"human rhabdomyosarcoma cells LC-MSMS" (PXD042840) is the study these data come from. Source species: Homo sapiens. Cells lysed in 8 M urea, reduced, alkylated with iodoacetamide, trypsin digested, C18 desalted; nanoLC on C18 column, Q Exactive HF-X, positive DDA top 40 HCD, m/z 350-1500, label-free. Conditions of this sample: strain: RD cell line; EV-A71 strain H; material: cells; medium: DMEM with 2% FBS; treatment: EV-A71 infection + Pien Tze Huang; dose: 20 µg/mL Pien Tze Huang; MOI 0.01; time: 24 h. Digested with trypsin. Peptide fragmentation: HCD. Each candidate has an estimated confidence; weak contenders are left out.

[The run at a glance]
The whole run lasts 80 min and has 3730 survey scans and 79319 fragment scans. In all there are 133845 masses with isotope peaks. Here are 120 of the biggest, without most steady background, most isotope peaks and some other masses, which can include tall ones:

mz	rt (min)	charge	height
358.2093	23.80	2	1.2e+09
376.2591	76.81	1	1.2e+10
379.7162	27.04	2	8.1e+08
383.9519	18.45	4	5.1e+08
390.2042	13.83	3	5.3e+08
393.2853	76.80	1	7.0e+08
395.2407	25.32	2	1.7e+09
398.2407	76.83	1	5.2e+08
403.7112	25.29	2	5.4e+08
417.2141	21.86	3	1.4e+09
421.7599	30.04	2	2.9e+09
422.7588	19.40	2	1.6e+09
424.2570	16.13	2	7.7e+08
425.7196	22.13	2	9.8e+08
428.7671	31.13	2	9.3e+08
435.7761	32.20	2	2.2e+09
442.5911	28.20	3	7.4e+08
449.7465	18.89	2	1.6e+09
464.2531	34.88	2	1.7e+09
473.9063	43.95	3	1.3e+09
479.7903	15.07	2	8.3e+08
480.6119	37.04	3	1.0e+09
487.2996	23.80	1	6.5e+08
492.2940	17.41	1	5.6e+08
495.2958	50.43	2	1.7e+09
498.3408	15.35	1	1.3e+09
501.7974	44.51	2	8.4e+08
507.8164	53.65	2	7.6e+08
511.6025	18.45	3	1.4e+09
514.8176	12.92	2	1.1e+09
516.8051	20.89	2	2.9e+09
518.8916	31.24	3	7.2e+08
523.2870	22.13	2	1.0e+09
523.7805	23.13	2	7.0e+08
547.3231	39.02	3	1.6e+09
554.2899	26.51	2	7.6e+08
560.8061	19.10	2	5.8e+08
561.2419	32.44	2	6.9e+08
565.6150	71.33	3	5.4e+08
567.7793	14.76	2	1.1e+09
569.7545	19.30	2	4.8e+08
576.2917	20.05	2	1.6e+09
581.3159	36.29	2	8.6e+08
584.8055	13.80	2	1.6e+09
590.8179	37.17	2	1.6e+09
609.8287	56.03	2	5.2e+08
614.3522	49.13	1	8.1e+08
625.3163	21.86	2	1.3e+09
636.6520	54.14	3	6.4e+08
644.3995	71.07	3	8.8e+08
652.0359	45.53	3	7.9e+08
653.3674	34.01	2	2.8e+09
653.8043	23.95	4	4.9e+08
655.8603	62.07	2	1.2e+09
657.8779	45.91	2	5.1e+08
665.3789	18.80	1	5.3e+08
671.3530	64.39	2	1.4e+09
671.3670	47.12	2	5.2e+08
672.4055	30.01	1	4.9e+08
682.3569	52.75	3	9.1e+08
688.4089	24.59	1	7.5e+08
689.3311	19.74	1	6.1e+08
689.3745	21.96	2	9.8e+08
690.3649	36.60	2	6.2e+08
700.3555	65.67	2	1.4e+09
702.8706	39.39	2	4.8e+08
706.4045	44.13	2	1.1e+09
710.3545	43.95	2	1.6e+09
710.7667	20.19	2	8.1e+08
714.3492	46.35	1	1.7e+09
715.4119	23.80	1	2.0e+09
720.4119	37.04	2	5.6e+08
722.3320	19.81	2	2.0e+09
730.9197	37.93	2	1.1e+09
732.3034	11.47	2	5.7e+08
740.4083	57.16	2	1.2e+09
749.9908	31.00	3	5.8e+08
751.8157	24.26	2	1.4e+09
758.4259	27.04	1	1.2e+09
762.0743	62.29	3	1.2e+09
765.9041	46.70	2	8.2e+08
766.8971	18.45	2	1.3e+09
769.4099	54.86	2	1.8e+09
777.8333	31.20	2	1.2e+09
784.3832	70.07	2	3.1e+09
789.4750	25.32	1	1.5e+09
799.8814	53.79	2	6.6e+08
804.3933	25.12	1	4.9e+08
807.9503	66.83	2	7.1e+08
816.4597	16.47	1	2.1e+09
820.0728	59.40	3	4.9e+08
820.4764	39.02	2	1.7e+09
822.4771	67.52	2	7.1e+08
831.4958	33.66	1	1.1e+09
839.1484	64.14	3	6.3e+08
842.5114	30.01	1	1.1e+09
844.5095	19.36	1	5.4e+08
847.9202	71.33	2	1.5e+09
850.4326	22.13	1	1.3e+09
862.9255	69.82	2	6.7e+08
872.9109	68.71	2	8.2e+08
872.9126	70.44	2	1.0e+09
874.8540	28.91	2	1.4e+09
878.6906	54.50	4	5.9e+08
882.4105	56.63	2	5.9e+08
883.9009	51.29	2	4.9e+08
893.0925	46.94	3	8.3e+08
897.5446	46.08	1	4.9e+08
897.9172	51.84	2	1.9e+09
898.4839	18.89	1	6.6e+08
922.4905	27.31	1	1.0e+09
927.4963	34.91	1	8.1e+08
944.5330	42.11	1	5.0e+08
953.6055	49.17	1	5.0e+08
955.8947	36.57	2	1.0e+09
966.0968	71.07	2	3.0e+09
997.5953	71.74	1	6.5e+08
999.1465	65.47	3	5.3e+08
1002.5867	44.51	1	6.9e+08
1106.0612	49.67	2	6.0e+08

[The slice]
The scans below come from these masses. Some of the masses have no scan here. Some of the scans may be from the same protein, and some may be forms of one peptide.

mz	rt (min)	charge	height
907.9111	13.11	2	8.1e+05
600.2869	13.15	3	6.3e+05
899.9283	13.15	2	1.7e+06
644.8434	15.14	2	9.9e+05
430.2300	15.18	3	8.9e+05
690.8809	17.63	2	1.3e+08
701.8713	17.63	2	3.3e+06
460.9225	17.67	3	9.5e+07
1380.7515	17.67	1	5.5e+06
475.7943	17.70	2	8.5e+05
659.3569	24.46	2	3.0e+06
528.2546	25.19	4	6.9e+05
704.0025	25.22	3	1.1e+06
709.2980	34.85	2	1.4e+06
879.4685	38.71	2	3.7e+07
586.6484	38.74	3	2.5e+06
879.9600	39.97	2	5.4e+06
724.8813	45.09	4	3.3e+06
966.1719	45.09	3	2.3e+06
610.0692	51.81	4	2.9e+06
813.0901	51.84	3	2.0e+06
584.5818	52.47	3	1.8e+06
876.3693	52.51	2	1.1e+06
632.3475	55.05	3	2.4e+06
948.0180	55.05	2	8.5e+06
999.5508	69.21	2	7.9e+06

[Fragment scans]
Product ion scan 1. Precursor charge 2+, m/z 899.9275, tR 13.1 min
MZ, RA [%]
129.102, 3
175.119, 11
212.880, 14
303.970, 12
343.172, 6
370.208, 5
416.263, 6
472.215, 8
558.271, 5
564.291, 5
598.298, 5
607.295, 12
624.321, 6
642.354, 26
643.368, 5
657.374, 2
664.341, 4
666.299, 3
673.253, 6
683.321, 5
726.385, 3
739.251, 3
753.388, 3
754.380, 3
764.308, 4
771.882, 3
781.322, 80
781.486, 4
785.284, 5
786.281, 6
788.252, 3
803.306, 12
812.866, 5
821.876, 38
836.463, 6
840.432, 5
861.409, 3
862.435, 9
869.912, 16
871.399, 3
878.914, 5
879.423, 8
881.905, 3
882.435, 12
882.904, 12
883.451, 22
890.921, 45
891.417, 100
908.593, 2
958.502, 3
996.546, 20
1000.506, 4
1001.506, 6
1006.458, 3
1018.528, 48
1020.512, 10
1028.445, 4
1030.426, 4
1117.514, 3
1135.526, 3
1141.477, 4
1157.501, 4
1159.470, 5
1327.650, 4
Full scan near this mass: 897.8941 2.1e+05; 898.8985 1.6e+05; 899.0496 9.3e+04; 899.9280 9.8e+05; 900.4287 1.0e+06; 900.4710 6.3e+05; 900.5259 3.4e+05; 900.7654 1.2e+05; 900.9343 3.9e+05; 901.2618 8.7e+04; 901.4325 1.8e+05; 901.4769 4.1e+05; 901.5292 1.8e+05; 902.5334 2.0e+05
Matched peaks: parent-17(2+) 891.417, b7 781.322, y8 1018.528, parent-18(2+) 890.921, y14(2+) 821.876, y5 642.354, y1 175.119, b4 472.215, y8-17 1001.506, y3 416.263, b3 343.172, y9-18(2+) 558.271, b14(2+) 812.866, y8-18 1000.506, y11 1327.650, b7-17 764.308, b10 1157.501, b6 666.299, b9 1006.458
First choice: RGEEGHDPKEPEQLR and a sodium ion in place of a proton (+21.982 Da), position not fixed by the fragments
Confidence in the match: 90%
Runners-up: none in contention

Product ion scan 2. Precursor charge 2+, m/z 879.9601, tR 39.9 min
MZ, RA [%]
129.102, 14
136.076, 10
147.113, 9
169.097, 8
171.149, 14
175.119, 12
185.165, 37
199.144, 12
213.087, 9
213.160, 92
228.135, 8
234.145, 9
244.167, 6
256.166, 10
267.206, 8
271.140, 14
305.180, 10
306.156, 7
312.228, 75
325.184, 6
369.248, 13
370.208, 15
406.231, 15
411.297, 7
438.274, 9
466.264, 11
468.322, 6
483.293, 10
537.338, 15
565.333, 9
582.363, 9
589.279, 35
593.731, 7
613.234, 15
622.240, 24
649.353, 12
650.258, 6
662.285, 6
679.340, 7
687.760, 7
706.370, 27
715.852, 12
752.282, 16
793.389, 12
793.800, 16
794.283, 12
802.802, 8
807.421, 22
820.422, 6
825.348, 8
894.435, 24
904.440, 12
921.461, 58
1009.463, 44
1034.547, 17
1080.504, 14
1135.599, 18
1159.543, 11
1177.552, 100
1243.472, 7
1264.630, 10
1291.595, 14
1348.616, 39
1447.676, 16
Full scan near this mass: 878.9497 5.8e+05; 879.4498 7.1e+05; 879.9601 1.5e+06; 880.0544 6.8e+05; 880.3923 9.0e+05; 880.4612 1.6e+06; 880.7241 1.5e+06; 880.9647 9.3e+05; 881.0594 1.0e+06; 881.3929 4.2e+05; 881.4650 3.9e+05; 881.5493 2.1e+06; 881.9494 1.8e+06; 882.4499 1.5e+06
Matched peaks: y11 1177.552, b2 213.160, b3 312.228, y9 1009.463, y13 1348.616, a2 185.165, y11(2+) 589.279, y8 894.435, y14 1447.676, y4 406.231, internal-VVGN 370.208, y1-18 129.102, y12 1291.595, internal-VGN 271.140, internal-VV-28 171.149, y10 1080.504, internal-IVVG 369.248, internal-VV 199.144, y7 793.389, y11-18 1159.543, y3 305.180, internal-VVG 256.166, y1 147.113, y2 234.145, b6-17 565.333, b6 582.363, internal-PA 169.097, b4 411.297, y6 679.340, b5 468.322
First choice: VIVVGNPAN[Deamidated]TNC[Carbamidomethyl]LTASK
Confidence in the match: 99%
Runners-up: none in contention

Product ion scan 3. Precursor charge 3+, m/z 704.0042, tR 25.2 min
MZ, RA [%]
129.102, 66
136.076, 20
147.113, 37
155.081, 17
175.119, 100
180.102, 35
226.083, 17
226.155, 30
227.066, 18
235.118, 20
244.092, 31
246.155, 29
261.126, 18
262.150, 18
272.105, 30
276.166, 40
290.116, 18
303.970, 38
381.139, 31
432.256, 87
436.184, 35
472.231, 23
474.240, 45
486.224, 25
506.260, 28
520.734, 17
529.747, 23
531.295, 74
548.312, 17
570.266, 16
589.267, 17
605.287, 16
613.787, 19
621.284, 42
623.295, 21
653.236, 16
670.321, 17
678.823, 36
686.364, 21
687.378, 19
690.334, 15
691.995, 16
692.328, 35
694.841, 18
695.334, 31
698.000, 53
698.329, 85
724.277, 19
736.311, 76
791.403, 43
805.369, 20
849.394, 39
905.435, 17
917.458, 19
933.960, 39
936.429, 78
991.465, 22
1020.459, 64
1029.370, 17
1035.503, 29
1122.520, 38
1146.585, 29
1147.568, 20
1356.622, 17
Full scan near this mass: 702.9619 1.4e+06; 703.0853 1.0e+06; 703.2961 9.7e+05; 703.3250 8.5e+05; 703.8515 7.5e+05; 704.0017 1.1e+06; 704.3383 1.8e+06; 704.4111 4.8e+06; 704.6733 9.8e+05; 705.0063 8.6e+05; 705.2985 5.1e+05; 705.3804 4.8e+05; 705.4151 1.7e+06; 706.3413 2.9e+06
Matched peaks: y1 175.119, parent-17(3+) 698.329, y8 936.429, y6 736.311, parent-18(3+) 698.000, y14(2+) 791.403, y5 621.284, y2 276.166, y17(2+) 933.960, y7 849.394, y10 1122.520, y12(2+) 678.823, b4-17 381.139, b2 244.092, internal-PK 226.155, y9 1035.503, y4 506.260, b9-17(2+) 486.224, b10-17(2+) 529.747, y18(2+) 991.465, internal-PH 235.118, b2-17 227.066, b2-18 226.083, y12 1356.622, y12-17(2+) 670.321, y16(2+) 905.435, internal-GP 155.081
First choice: QDGPMPKPHSVSLN[Deamidated]DTETR
Confidence in the match: 99%
Runners-up: none in contention

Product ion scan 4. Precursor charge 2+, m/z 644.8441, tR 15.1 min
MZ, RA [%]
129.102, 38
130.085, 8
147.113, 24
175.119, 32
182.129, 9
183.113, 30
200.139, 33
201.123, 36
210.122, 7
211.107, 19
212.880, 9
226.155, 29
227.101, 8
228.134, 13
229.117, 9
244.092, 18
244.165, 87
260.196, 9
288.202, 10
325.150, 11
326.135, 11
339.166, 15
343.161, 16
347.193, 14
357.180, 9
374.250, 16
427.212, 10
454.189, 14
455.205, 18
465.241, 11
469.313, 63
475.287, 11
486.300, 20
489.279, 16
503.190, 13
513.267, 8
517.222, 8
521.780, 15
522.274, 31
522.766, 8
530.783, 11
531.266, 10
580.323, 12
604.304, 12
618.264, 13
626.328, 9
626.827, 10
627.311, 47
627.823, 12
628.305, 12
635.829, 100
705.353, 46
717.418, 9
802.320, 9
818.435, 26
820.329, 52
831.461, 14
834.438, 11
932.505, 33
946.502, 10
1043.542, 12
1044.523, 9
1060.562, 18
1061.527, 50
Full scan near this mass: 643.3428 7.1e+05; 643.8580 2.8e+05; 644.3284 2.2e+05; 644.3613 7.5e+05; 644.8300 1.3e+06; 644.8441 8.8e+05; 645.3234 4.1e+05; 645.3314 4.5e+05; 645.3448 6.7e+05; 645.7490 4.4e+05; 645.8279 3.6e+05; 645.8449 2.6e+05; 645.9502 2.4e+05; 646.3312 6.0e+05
Matched peaks: parent-18(2+) 635.829, y1-18 129.102, a2 201.123, y8 932.505, y9-17(2+) 522.274, y1 147.113, b2-18 211.107, y9 1060.562, b3-18 339.166, y9-18(2+) 521.780, y3 347.193, y7 831.461, y9-17 1043.542, y10(2+) 580.323, y9(2+) 530.783, y4 475.287, b3 357.180, b2 229.117, y6 717.418, y1-17 130.085
First choice: EVQTNELKAEK
Confidence in the match: 99%
Runners-up: none in contention

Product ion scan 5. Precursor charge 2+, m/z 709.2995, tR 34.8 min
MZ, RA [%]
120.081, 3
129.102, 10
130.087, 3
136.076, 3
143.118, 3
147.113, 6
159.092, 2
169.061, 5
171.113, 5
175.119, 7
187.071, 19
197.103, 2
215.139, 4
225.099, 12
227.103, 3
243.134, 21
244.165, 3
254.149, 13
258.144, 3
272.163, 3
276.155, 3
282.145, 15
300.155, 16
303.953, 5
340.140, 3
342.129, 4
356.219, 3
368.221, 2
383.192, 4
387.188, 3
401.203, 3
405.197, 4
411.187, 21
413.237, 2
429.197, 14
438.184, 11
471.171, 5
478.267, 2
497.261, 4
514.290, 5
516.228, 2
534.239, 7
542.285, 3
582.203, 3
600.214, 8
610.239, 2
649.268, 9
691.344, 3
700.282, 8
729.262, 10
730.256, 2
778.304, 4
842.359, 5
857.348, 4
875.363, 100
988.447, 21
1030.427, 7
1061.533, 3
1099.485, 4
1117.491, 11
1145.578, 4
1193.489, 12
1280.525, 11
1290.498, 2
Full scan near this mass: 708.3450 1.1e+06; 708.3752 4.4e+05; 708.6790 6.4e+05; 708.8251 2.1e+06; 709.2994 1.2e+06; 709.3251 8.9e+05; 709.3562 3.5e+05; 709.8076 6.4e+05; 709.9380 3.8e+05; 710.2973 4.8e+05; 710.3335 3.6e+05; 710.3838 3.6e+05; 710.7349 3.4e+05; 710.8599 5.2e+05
Matched peaks: y9 1193.489, b2 225.099, y10 1280.525, parent-18(2+) 700.282, y1 175.119, y8 1030.427, y6 842.359, imm(Y) 136.076, imm(F) 120.081, y4 582.203, a2 197.103
First choice: HSYGMLFC[Carbamidomethyl]SC[Carbamidomethyl]R
Confidence in the match: 90%
Runners-up: none in contention
Further peaks fit a co-eluting peptide: EGLELPEDEEEK (2+), giving y1 147.113, b2 187.071, y2 276.155, b3 300.155, y3 405.197, b4 429.197, y4 534.239, b5 542.285, y5 649.268, y6 778.304, y7 875.363, y8 988.447, y9 1117.491

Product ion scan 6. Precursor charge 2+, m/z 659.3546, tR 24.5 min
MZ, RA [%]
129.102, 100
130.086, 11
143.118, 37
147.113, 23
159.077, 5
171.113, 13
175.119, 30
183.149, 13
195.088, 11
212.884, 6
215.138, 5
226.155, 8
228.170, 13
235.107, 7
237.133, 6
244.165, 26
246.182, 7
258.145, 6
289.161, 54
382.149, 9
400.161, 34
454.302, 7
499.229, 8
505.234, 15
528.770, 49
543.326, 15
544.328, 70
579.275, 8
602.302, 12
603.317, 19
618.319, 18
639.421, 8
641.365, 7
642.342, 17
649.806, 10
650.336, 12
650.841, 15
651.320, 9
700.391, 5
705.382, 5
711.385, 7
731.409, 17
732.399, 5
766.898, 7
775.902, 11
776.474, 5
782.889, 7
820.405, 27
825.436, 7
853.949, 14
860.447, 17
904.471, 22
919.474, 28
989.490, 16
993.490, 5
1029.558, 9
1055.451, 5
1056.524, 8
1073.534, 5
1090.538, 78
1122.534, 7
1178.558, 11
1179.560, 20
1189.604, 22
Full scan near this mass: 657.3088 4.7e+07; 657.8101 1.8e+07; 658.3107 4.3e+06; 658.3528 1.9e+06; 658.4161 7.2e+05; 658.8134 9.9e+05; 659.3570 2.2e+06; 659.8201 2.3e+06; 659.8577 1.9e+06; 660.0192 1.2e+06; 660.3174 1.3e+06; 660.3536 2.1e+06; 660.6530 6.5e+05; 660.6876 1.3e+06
Matched peaks: y9 1090.538, y2 289.161, y1 175.119, y10 1189.604, y5 618.319, y7 860.447, y6 731.409, y8 989.490, parent-17(2+) 650.841, y4 505.234, b2 228.170, b9 1029.558, b6 700.391
First choice: KVTEELLTDNR
Confidence in the match: 99%
Runners-up: none in contention
Further peaks fit a co-eluting peptide: DFHVDEQTTVK (2+), giving y1 147.113, y2 246.182, b3 400.161, b4 499.229, y6 705.382, y7 820.405, y8 919.474

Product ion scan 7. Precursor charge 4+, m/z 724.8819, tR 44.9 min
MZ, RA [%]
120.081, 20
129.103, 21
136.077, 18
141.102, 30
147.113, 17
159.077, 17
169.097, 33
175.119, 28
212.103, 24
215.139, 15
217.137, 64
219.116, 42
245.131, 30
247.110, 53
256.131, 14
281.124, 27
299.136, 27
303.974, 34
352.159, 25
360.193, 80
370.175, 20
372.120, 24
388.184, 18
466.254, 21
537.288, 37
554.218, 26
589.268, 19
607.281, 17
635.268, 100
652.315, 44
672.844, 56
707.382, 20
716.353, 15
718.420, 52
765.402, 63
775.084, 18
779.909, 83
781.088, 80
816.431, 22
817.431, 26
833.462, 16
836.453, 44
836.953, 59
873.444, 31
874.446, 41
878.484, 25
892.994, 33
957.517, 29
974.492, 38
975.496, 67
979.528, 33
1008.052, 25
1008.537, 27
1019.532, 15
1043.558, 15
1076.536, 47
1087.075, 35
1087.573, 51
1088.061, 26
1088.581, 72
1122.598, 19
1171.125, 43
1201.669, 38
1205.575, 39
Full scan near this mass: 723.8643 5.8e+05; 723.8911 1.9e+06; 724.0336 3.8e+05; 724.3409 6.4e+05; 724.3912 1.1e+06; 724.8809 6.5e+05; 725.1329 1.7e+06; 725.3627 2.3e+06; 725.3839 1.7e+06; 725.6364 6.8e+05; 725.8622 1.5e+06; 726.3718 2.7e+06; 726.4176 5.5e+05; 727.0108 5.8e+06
Matched peaks: y13(2+) 779.909, y21(3+) 781.088, y14(2+) iso1 836.953, y11(2+) 672.844, y19(2+) iso1 1087.573, y14(2+) 836.453, y21(2+) 1171.125, y4 537.288, y19(2+) 1087.075, y15(2+) 892.994, y7-18 873.444, y16(2+) 957.517, y1 175.119, b4-18 299.136, y17(2+) 1008.052, b3-18 212.103, b5-18 370.175, y20(2+) 1122.598, b5 388.184, b2 159.077, y18(2+) 1043.558, internal-SAP 256.131
First choice: ASASAPAPASATEILLTPAREEQPPQHR
Confidence in the match: 99%
Runners-up: none in contention

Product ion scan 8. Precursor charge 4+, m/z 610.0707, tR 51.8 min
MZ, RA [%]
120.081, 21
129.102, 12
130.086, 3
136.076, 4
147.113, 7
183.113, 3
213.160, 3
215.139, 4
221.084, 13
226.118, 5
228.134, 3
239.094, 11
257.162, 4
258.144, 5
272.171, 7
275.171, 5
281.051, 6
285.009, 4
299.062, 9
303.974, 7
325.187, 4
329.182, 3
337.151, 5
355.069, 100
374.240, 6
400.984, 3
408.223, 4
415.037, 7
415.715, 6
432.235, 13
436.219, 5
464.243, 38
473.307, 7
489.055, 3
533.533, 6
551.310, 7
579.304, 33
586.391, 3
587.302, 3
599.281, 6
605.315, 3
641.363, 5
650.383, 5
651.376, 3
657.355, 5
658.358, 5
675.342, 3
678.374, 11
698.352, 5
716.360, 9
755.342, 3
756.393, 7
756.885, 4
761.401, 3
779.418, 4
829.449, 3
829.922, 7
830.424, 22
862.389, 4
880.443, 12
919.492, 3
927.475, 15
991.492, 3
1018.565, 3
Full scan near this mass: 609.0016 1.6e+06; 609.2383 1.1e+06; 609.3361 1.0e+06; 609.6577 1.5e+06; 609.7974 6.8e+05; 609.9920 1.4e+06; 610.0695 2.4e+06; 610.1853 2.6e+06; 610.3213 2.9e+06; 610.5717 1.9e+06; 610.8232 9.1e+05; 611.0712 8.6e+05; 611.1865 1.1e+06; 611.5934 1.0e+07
Matched peaks: b5 579.304, imm(F) 120.081, b4 432.235, y1-18 129.102, y15(2+) 880.443, b6 678.374, y13(2+) 756.393, a5 551.310, y4 473.307, y14(2+) 829.922, y1 147.113, y3 374.240, y2-17 258.144, y11(2+) 641.363, y2 275.171, b15(2+) 862.389, y2-18 257.162, b7 779.418, y1-17 130.086, y15(3+) 587.302, b13(2+) 755.342, b7-18 761.401, y5 586.391
First choice: RGFAFVTFDDHDTVDKIVVQK
Confidence in the match: 99%
Runners-up: none in contention

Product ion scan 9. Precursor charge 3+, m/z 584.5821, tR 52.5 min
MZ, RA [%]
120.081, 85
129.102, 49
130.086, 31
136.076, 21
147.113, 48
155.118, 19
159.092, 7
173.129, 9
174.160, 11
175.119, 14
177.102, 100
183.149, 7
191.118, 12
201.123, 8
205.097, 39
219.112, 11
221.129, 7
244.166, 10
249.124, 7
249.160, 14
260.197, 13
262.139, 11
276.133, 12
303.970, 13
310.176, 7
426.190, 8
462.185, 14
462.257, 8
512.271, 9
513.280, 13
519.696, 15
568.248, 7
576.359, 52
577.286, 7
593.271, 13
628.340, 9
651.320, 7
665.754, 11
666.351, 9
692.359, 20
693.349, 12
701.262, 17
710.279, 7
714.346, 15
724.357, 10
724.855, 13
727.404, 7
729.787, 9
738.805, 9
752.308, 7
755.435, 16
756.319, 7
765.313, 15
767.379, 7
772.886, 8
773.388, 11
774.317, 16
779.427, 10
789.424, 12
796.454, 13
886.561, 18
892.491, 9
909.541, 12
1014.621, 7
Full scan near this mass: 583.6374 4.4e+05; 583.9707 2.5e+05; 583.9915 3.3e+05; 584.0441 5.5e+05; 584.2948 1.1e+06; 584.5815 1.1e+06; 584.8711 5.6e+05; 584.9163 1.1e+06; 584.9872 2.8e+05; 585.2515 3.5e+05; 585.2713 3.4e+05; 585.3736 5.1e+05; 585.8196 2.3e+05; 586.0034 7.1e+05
Matched peaks: a2 177.102, imm(F) 120.081, y1-18 129.102, y1 147.113, b2 205.097, y1-17 130.086, y13(2+) 774.317, y13-18(2+) 765.313, y6 714.346, b3 276.133, y2 262.139, y12(2+) 738.805, y12-18(2+) 729.787, y4 462.257, y5 577.286
First choice: GFAFVTFDDHDTVDK, carrying a calcium ion in place of two protons (+37.947 Da) at an undetermined site
Confidence in the match: 90%
Runners-up: none in contention

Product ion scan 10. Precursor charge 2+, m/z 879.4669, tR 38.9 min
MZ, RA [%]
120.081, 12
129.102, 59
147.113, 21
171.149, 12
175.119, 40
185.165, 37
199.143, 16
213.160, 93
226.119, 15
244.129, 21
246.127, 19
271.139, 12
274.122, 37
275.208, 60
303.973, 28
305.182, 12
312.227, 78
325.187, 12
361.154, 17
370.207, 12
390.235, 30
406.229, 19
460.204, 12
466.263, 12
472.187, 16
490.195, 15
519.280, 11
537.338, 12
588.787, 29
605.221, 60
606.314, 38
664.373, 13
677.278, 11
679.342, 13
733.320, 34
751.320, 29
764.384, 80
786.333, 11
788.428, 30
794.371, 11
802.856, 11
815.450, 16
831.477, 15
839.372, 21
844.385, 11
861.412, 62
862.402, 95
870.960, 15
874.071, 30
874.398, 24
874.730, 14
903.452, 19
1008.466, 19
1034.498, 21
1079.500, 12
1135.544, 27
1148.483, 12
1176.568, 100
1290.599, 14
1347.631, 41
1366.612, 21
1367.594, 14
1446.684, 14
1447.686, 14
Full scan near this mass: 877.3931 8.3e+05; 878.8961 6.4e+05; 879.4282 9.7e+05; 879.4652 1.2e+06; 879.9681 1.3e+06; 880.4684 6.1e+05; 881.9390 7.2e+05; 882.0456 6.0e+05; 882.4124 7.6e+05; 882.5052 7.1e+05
Compared with scan 2, this peptide measures about 0.99 Da lighter. Recurring here: that scan's b2, b3, y1, y3, y4 and y6. Moved by the same mass, divided by the ion's charge: that scan's y9 to 1008.466, y10 to 1079.500, y11 to 1176.568, y11(2+) to 588.787, y12 to 1290.599.
Matched peaks: y11 1176.568, b2 213.160, y15-18(2+) 764.384, b3 312.227, y1-18 129.102, y13 1347.631, a2 185.165, y11(2+) 588.787, y1 147.113, y9 1008.466, y4 406.229, parent-17(2+) 870.960, y14 iso1 1447.686, y12 1290.599, y14 1446.684, y6 679.342, y10 1079.500, internal-VGN 271.139, y3 305.182, internal-VVGN 370.207
First choice: VIVVGNPANTNC[Carbamidomethyl]LTASK
Confidence in the match: 99%
Runners-up: none in contention

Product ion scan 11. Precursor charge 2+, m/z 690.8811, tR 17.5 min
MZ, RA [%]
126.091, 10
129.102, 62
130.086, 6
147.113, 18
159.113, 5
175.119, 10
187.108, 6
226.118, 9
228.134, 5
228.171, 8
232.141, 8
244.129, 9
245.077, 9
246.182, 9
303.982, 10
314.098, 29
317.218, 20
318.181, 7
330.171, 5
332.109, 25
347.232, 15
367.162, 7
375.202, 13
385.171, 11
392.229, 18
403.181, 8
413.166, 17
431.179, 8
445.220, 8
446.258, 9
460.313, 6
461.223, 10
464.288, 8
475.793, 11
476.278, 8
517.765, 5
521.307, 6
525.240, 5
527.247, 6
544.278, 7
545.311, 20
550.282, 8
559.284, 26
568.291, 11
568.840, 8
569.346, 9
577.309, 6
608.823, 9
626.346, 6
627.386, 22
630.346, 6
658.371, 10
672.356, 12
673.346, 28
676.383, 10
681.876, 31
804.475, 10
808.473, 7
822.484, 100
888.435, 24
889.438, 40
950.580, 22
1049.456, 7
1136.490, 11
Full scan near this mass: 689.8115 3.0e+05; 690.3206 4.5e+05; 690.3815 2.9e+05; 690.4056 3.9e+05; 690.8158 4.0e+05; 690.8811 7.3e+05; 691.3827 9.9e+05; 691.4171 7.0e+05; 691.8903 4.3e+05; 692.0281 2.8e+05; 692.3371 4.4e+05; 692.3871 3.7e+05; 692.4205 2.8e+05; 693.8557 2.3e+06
Matched peaks: y8 822.484, y1-18 129.102, parent-18(2+) 681.876, b3-18 314.098, b11-18(2+) 559.284, b3 332.109, y9 950.580, y1 147.113, b4-18 413.166, y3 347.232, b11(2+) 568.291, y9(2+) 475.793, b9(2+) 461.223, y8-18 804.475, y2 246.182, internal-PGA 226.118, y11(2+) iso1 569.346, b2 245.077, b12-18(2+) 608.823, a4 403.181, y2-18 228.171, b4 431.179, y11(2+) 568.840, y1-17 130.086, internal-SV 187.108, y4 460.313, internal-PGAHLT 577.309, b10(2+) 517.765, internal-SV-28 159.113
First choice: EDSVKPGAHLTVK
Confidence in the match: 99%
Runners-up: none in contention

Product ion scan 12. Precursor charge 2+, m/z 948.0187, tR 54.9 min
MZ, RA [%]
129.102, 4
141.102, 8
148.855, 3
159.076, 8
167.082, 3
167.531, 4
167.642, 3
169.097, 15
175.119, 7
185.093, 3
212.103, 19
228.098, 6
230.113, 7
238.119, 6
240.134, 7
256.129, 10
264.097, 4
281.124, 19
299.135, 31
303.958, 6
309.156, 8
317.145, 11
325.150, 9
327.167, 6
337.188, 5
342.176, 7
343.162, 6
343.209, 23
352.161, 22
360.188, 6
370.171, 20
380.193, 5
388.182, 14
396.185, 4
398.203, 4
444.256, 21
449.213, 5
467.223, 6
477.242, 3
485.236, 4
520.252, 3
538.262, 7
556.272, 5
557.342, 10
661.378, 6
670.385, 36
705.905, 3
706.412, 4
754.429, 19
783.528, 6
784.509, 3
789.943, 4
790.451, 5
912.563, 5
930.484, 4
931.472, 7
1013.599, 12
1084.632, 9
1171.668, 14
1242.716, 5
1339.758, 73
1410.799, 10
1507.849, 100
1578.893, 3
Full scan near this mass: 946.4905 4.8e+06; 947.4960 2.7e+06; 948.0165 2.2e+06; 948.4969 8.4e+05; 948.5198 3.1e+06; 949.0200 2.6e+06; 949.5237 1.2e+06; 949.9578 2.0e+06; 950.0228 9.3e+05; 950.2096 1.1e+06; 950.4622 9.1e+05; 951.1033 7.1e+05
Relative to scan 7, the neutral mass is about 1001.48 Da lighter. Shared peaks include scan 7's b2, b5 and y1. Shifted by that mass, divided by the ion's charge: that scan's y21(2+) to 670.385 (y13(2+) here).
Matched peaks: y15 1507.849, y13 1339.758, y13(2+) 670.385, b4-18 299.135, y3 343.209, y4 444.256, b5-18 370.171, b3-18 212.103, y15(2+) 754.429, internal-AP 169.097, b5 388.182, y11 1171.668, y9 1013.599, b4 317.145, y5 557.342, y14 1410.799, internal-SAP 256.129, y10 1084.632, b2 159.076, internal-AP-28 141.102, b7-18 538.262, internal-APA 240.134, b3 230.113, y1 175.119, a5 360.188, b6-18 467.223, y13-18(2+) 661.378, internal-ASAP 327.167, internal-SAP-18 238.119, y12 1242.716, y16(2+) iso1 790.451, internal-APAP 337.188, b7 556.272, y14(2+) iso1 706.412, y16(2+) 789.943, b6 485.236, y16 1578.893, y14(2+) 705.905
First choice: ASASAPAPASATEILLTPAR
Confidence in the match: 99%
Runners-up: none in contention

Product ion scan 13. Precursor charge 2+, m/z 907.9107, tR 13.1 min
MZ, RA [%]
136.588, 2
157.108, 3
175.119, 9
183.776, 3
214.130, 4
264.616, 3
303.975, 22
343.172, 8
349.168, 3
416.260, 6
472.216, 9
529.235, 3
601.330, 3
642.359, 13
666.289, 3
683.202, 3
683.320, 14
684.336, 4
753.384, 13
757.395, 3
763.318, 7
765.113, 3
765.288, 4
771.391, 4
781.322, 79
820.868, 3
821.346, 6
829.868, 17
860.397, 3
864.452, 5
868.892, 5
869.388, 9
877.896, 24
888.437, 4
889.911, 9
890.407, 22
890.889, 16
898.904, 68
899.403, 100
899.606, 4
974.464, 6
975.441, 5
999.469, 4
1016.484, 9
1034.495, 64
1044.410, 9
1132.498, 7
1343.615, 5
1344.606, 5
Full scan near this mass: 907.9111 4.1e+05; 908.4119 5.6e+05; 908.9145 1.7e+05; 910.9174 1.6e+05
Matched peaks: -
First choice: no confident match

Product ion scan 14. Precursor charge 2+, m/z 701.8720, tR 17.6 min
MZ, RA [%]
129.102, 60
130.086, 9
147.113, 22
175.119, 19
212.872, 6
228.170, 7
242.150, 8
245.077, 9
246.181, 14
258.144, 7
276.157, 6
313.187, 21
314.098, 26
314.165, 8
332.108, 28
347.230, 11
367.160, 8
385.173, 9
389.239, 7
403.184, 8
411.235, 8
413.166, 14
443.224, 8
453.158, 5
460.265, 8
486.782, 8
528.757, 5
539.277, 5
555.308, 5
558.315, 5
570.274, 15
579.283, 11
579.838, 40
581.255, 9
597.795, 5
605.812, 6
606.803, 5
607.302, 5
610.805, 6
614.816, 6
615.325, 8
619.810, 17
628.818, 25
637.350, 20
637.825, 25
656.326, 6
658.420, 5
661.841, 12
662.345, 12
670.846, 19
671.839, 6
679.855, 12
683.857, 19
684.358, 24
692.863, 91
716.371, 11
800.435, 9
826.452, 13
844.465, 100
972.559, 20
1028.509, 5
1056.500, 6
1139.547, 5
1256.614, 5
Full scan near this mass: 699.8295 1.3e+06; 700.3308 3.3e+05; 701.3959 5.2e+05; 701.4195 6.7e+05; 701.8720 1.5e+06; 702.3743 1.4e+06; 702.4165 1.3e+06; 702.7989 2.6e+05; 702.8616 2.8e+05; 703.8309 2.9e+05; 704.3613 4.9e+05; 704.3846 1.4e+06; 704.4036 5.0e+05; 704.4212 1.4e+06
Matched peaks: -
First choice: unidentified

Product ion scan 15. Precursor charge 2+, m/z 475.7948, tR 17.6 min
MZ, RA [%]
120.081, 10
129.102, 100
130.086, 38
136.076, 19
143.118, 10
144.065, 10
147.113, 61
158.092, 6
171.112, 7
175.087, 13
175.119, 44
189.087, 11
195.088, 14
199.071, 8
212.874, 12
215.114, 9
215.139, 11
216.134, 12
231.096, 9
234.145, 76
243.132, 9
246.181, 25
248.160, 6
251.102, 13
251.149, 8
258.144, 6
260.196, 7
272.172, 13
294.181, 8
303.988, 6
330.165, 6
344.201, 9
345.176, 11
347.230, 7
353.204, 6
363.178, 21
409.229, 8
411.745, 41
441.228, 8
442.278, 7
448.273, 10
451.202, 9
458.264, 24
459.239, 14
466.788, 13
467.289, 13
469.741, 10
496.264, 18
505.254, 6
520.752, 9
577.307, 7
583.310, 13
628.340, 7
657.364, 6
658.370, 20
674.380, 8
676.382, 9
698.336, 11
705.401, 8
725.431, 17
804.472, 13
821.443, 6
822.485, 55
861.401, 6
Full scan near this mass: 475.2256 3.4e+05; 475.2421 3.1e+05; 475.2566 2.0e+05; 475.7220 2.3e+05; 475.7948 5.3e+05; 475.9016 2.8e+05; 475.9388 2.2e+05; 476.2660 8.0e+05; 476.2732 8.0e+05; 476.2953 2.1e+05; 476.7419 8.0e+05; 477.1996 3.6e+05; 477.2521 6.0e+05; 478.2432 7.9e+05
Compared with scan 11, the neutral mass is about 430.17 Da lighter. The peaks in common include that scan's y1, y2, y3 and y8. Moved by the same mass, divided by the ion's charge: scan 11's b11(2+) to 353.204 (b7(2+) here).
Matched peaks: y1-18 129.102, y1 147.113, y8 822.485, y8(2+) 411.745, y1-17 130.086, y2 246.181, internal-PGAH 363.178, y7 725.431, parent-18(2+) iso1 467.289, b8 804.472, parent-18(2+) 466.788, b7-18(2+) 344.201, b7 705.401, internal-PGAHLT 577.307, y3 347.230, b7(2+) 353.204
First choice: KPGAHLTVK
Confidence in the match: 98%
Runners-up: none in contention

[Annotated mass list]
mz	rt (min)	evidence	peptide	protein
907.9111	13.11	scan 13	unknown	-
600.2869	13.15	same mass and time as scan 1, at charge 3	RGEEGHDPKEPEQLR with a sodium ion in place of a proton (+21.982 Da) (unlocalised)	HNRNPA3
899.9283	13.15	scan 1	RGEEGHDPKEPEQLR, carrying a sodium ion in place of a proton (+21.982 Da) at an undetermined site	HNRNPA3
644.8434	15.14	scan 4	EVQTNELKAEK	EPB41L2
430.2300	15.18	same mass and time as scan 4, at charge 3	EVQTNELKAEK	EPB41L2
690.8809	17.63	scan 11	EDSVKPGAHLTVK	HNRNPA3
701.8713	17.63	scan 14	unknown	-
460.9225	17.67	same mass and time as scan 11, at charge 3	EDSVKPGAHLTVK	HNRNPA3
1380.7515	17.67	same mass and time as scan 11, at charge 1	EDSVKPGAHLTVK	HNRNPA3
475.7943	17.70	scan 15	KPGAHLTVK	HNRNPA3
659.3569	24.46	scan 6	KVTEELLTDNR	SRP68
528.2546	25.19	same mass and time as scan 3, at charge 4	QDGPMPKPHSVSLN[Deamidated]DTETR	VAPA
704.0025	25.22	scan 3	QDGPMPKPHSVSLN[Deamidated]DTETR	VAPA
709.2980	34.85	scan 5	HSYGMLFC[Carbamidomethyl]SC[Carbamidomethyl]R	GFRA1
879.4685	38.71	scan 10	VIVVGNPANTNC[Carbamidomethyl]LTASK	MDH1
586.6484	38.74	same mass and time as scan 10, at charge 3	VIVVGNPANTNC[Carbamidomethyl]LTASK	MDH1
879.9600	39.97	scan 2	VIVVGNPAN[Deamidated]TNC[Carbamidomethyl]LTASK	MDH1
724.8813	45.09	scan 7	ASASAPAPASATEILLTPAREEQPPQHR	ITM2C
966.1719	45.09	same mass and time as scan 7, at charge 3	ASASAPAPASATEILLTPAREEQPPQHR	ITM2C
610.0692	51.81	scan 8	RGFAFVTFDDHDTVDKIVVQK	HNRNPA3
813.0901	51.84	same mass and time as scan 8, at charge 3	RGFAFVTFDDHDTVDKIVVQK	HNRNPA3
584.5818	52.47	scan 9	GFAFVTFDDHDTVDK with a calcium ion in place of two protons (+37.947 Da) (unlocalised)	HNRNPA3
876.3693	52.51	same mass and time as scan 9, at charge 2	GFAFVTFDDHDTVDK, carrying a calcium ion in place of two protons (+37.947 Da) at an undetermined site	HNRNPA3
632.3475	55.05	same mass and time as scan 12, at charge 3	ASASAPAPASATEILLTPAR	ITM2C
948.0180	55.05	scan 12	ASASAPAPASATEILLTPAR	ITM2C
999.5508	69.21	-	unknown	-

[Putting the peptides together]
- Scans 1, 8, 9, 11 and 15: 5 peptides of Heterogeneous nuclear ribonucleoprotein A3 (HNRNPA3, P51991). These scans cover residues 21-35, 114-126 and 167-187 of its 378 residues.
- Scans 7 and 12: 2 peptides of Integral membrane protein 2C (ITM2C, Q9NQX7). These scans cover residues 21-48 of its 267 residues.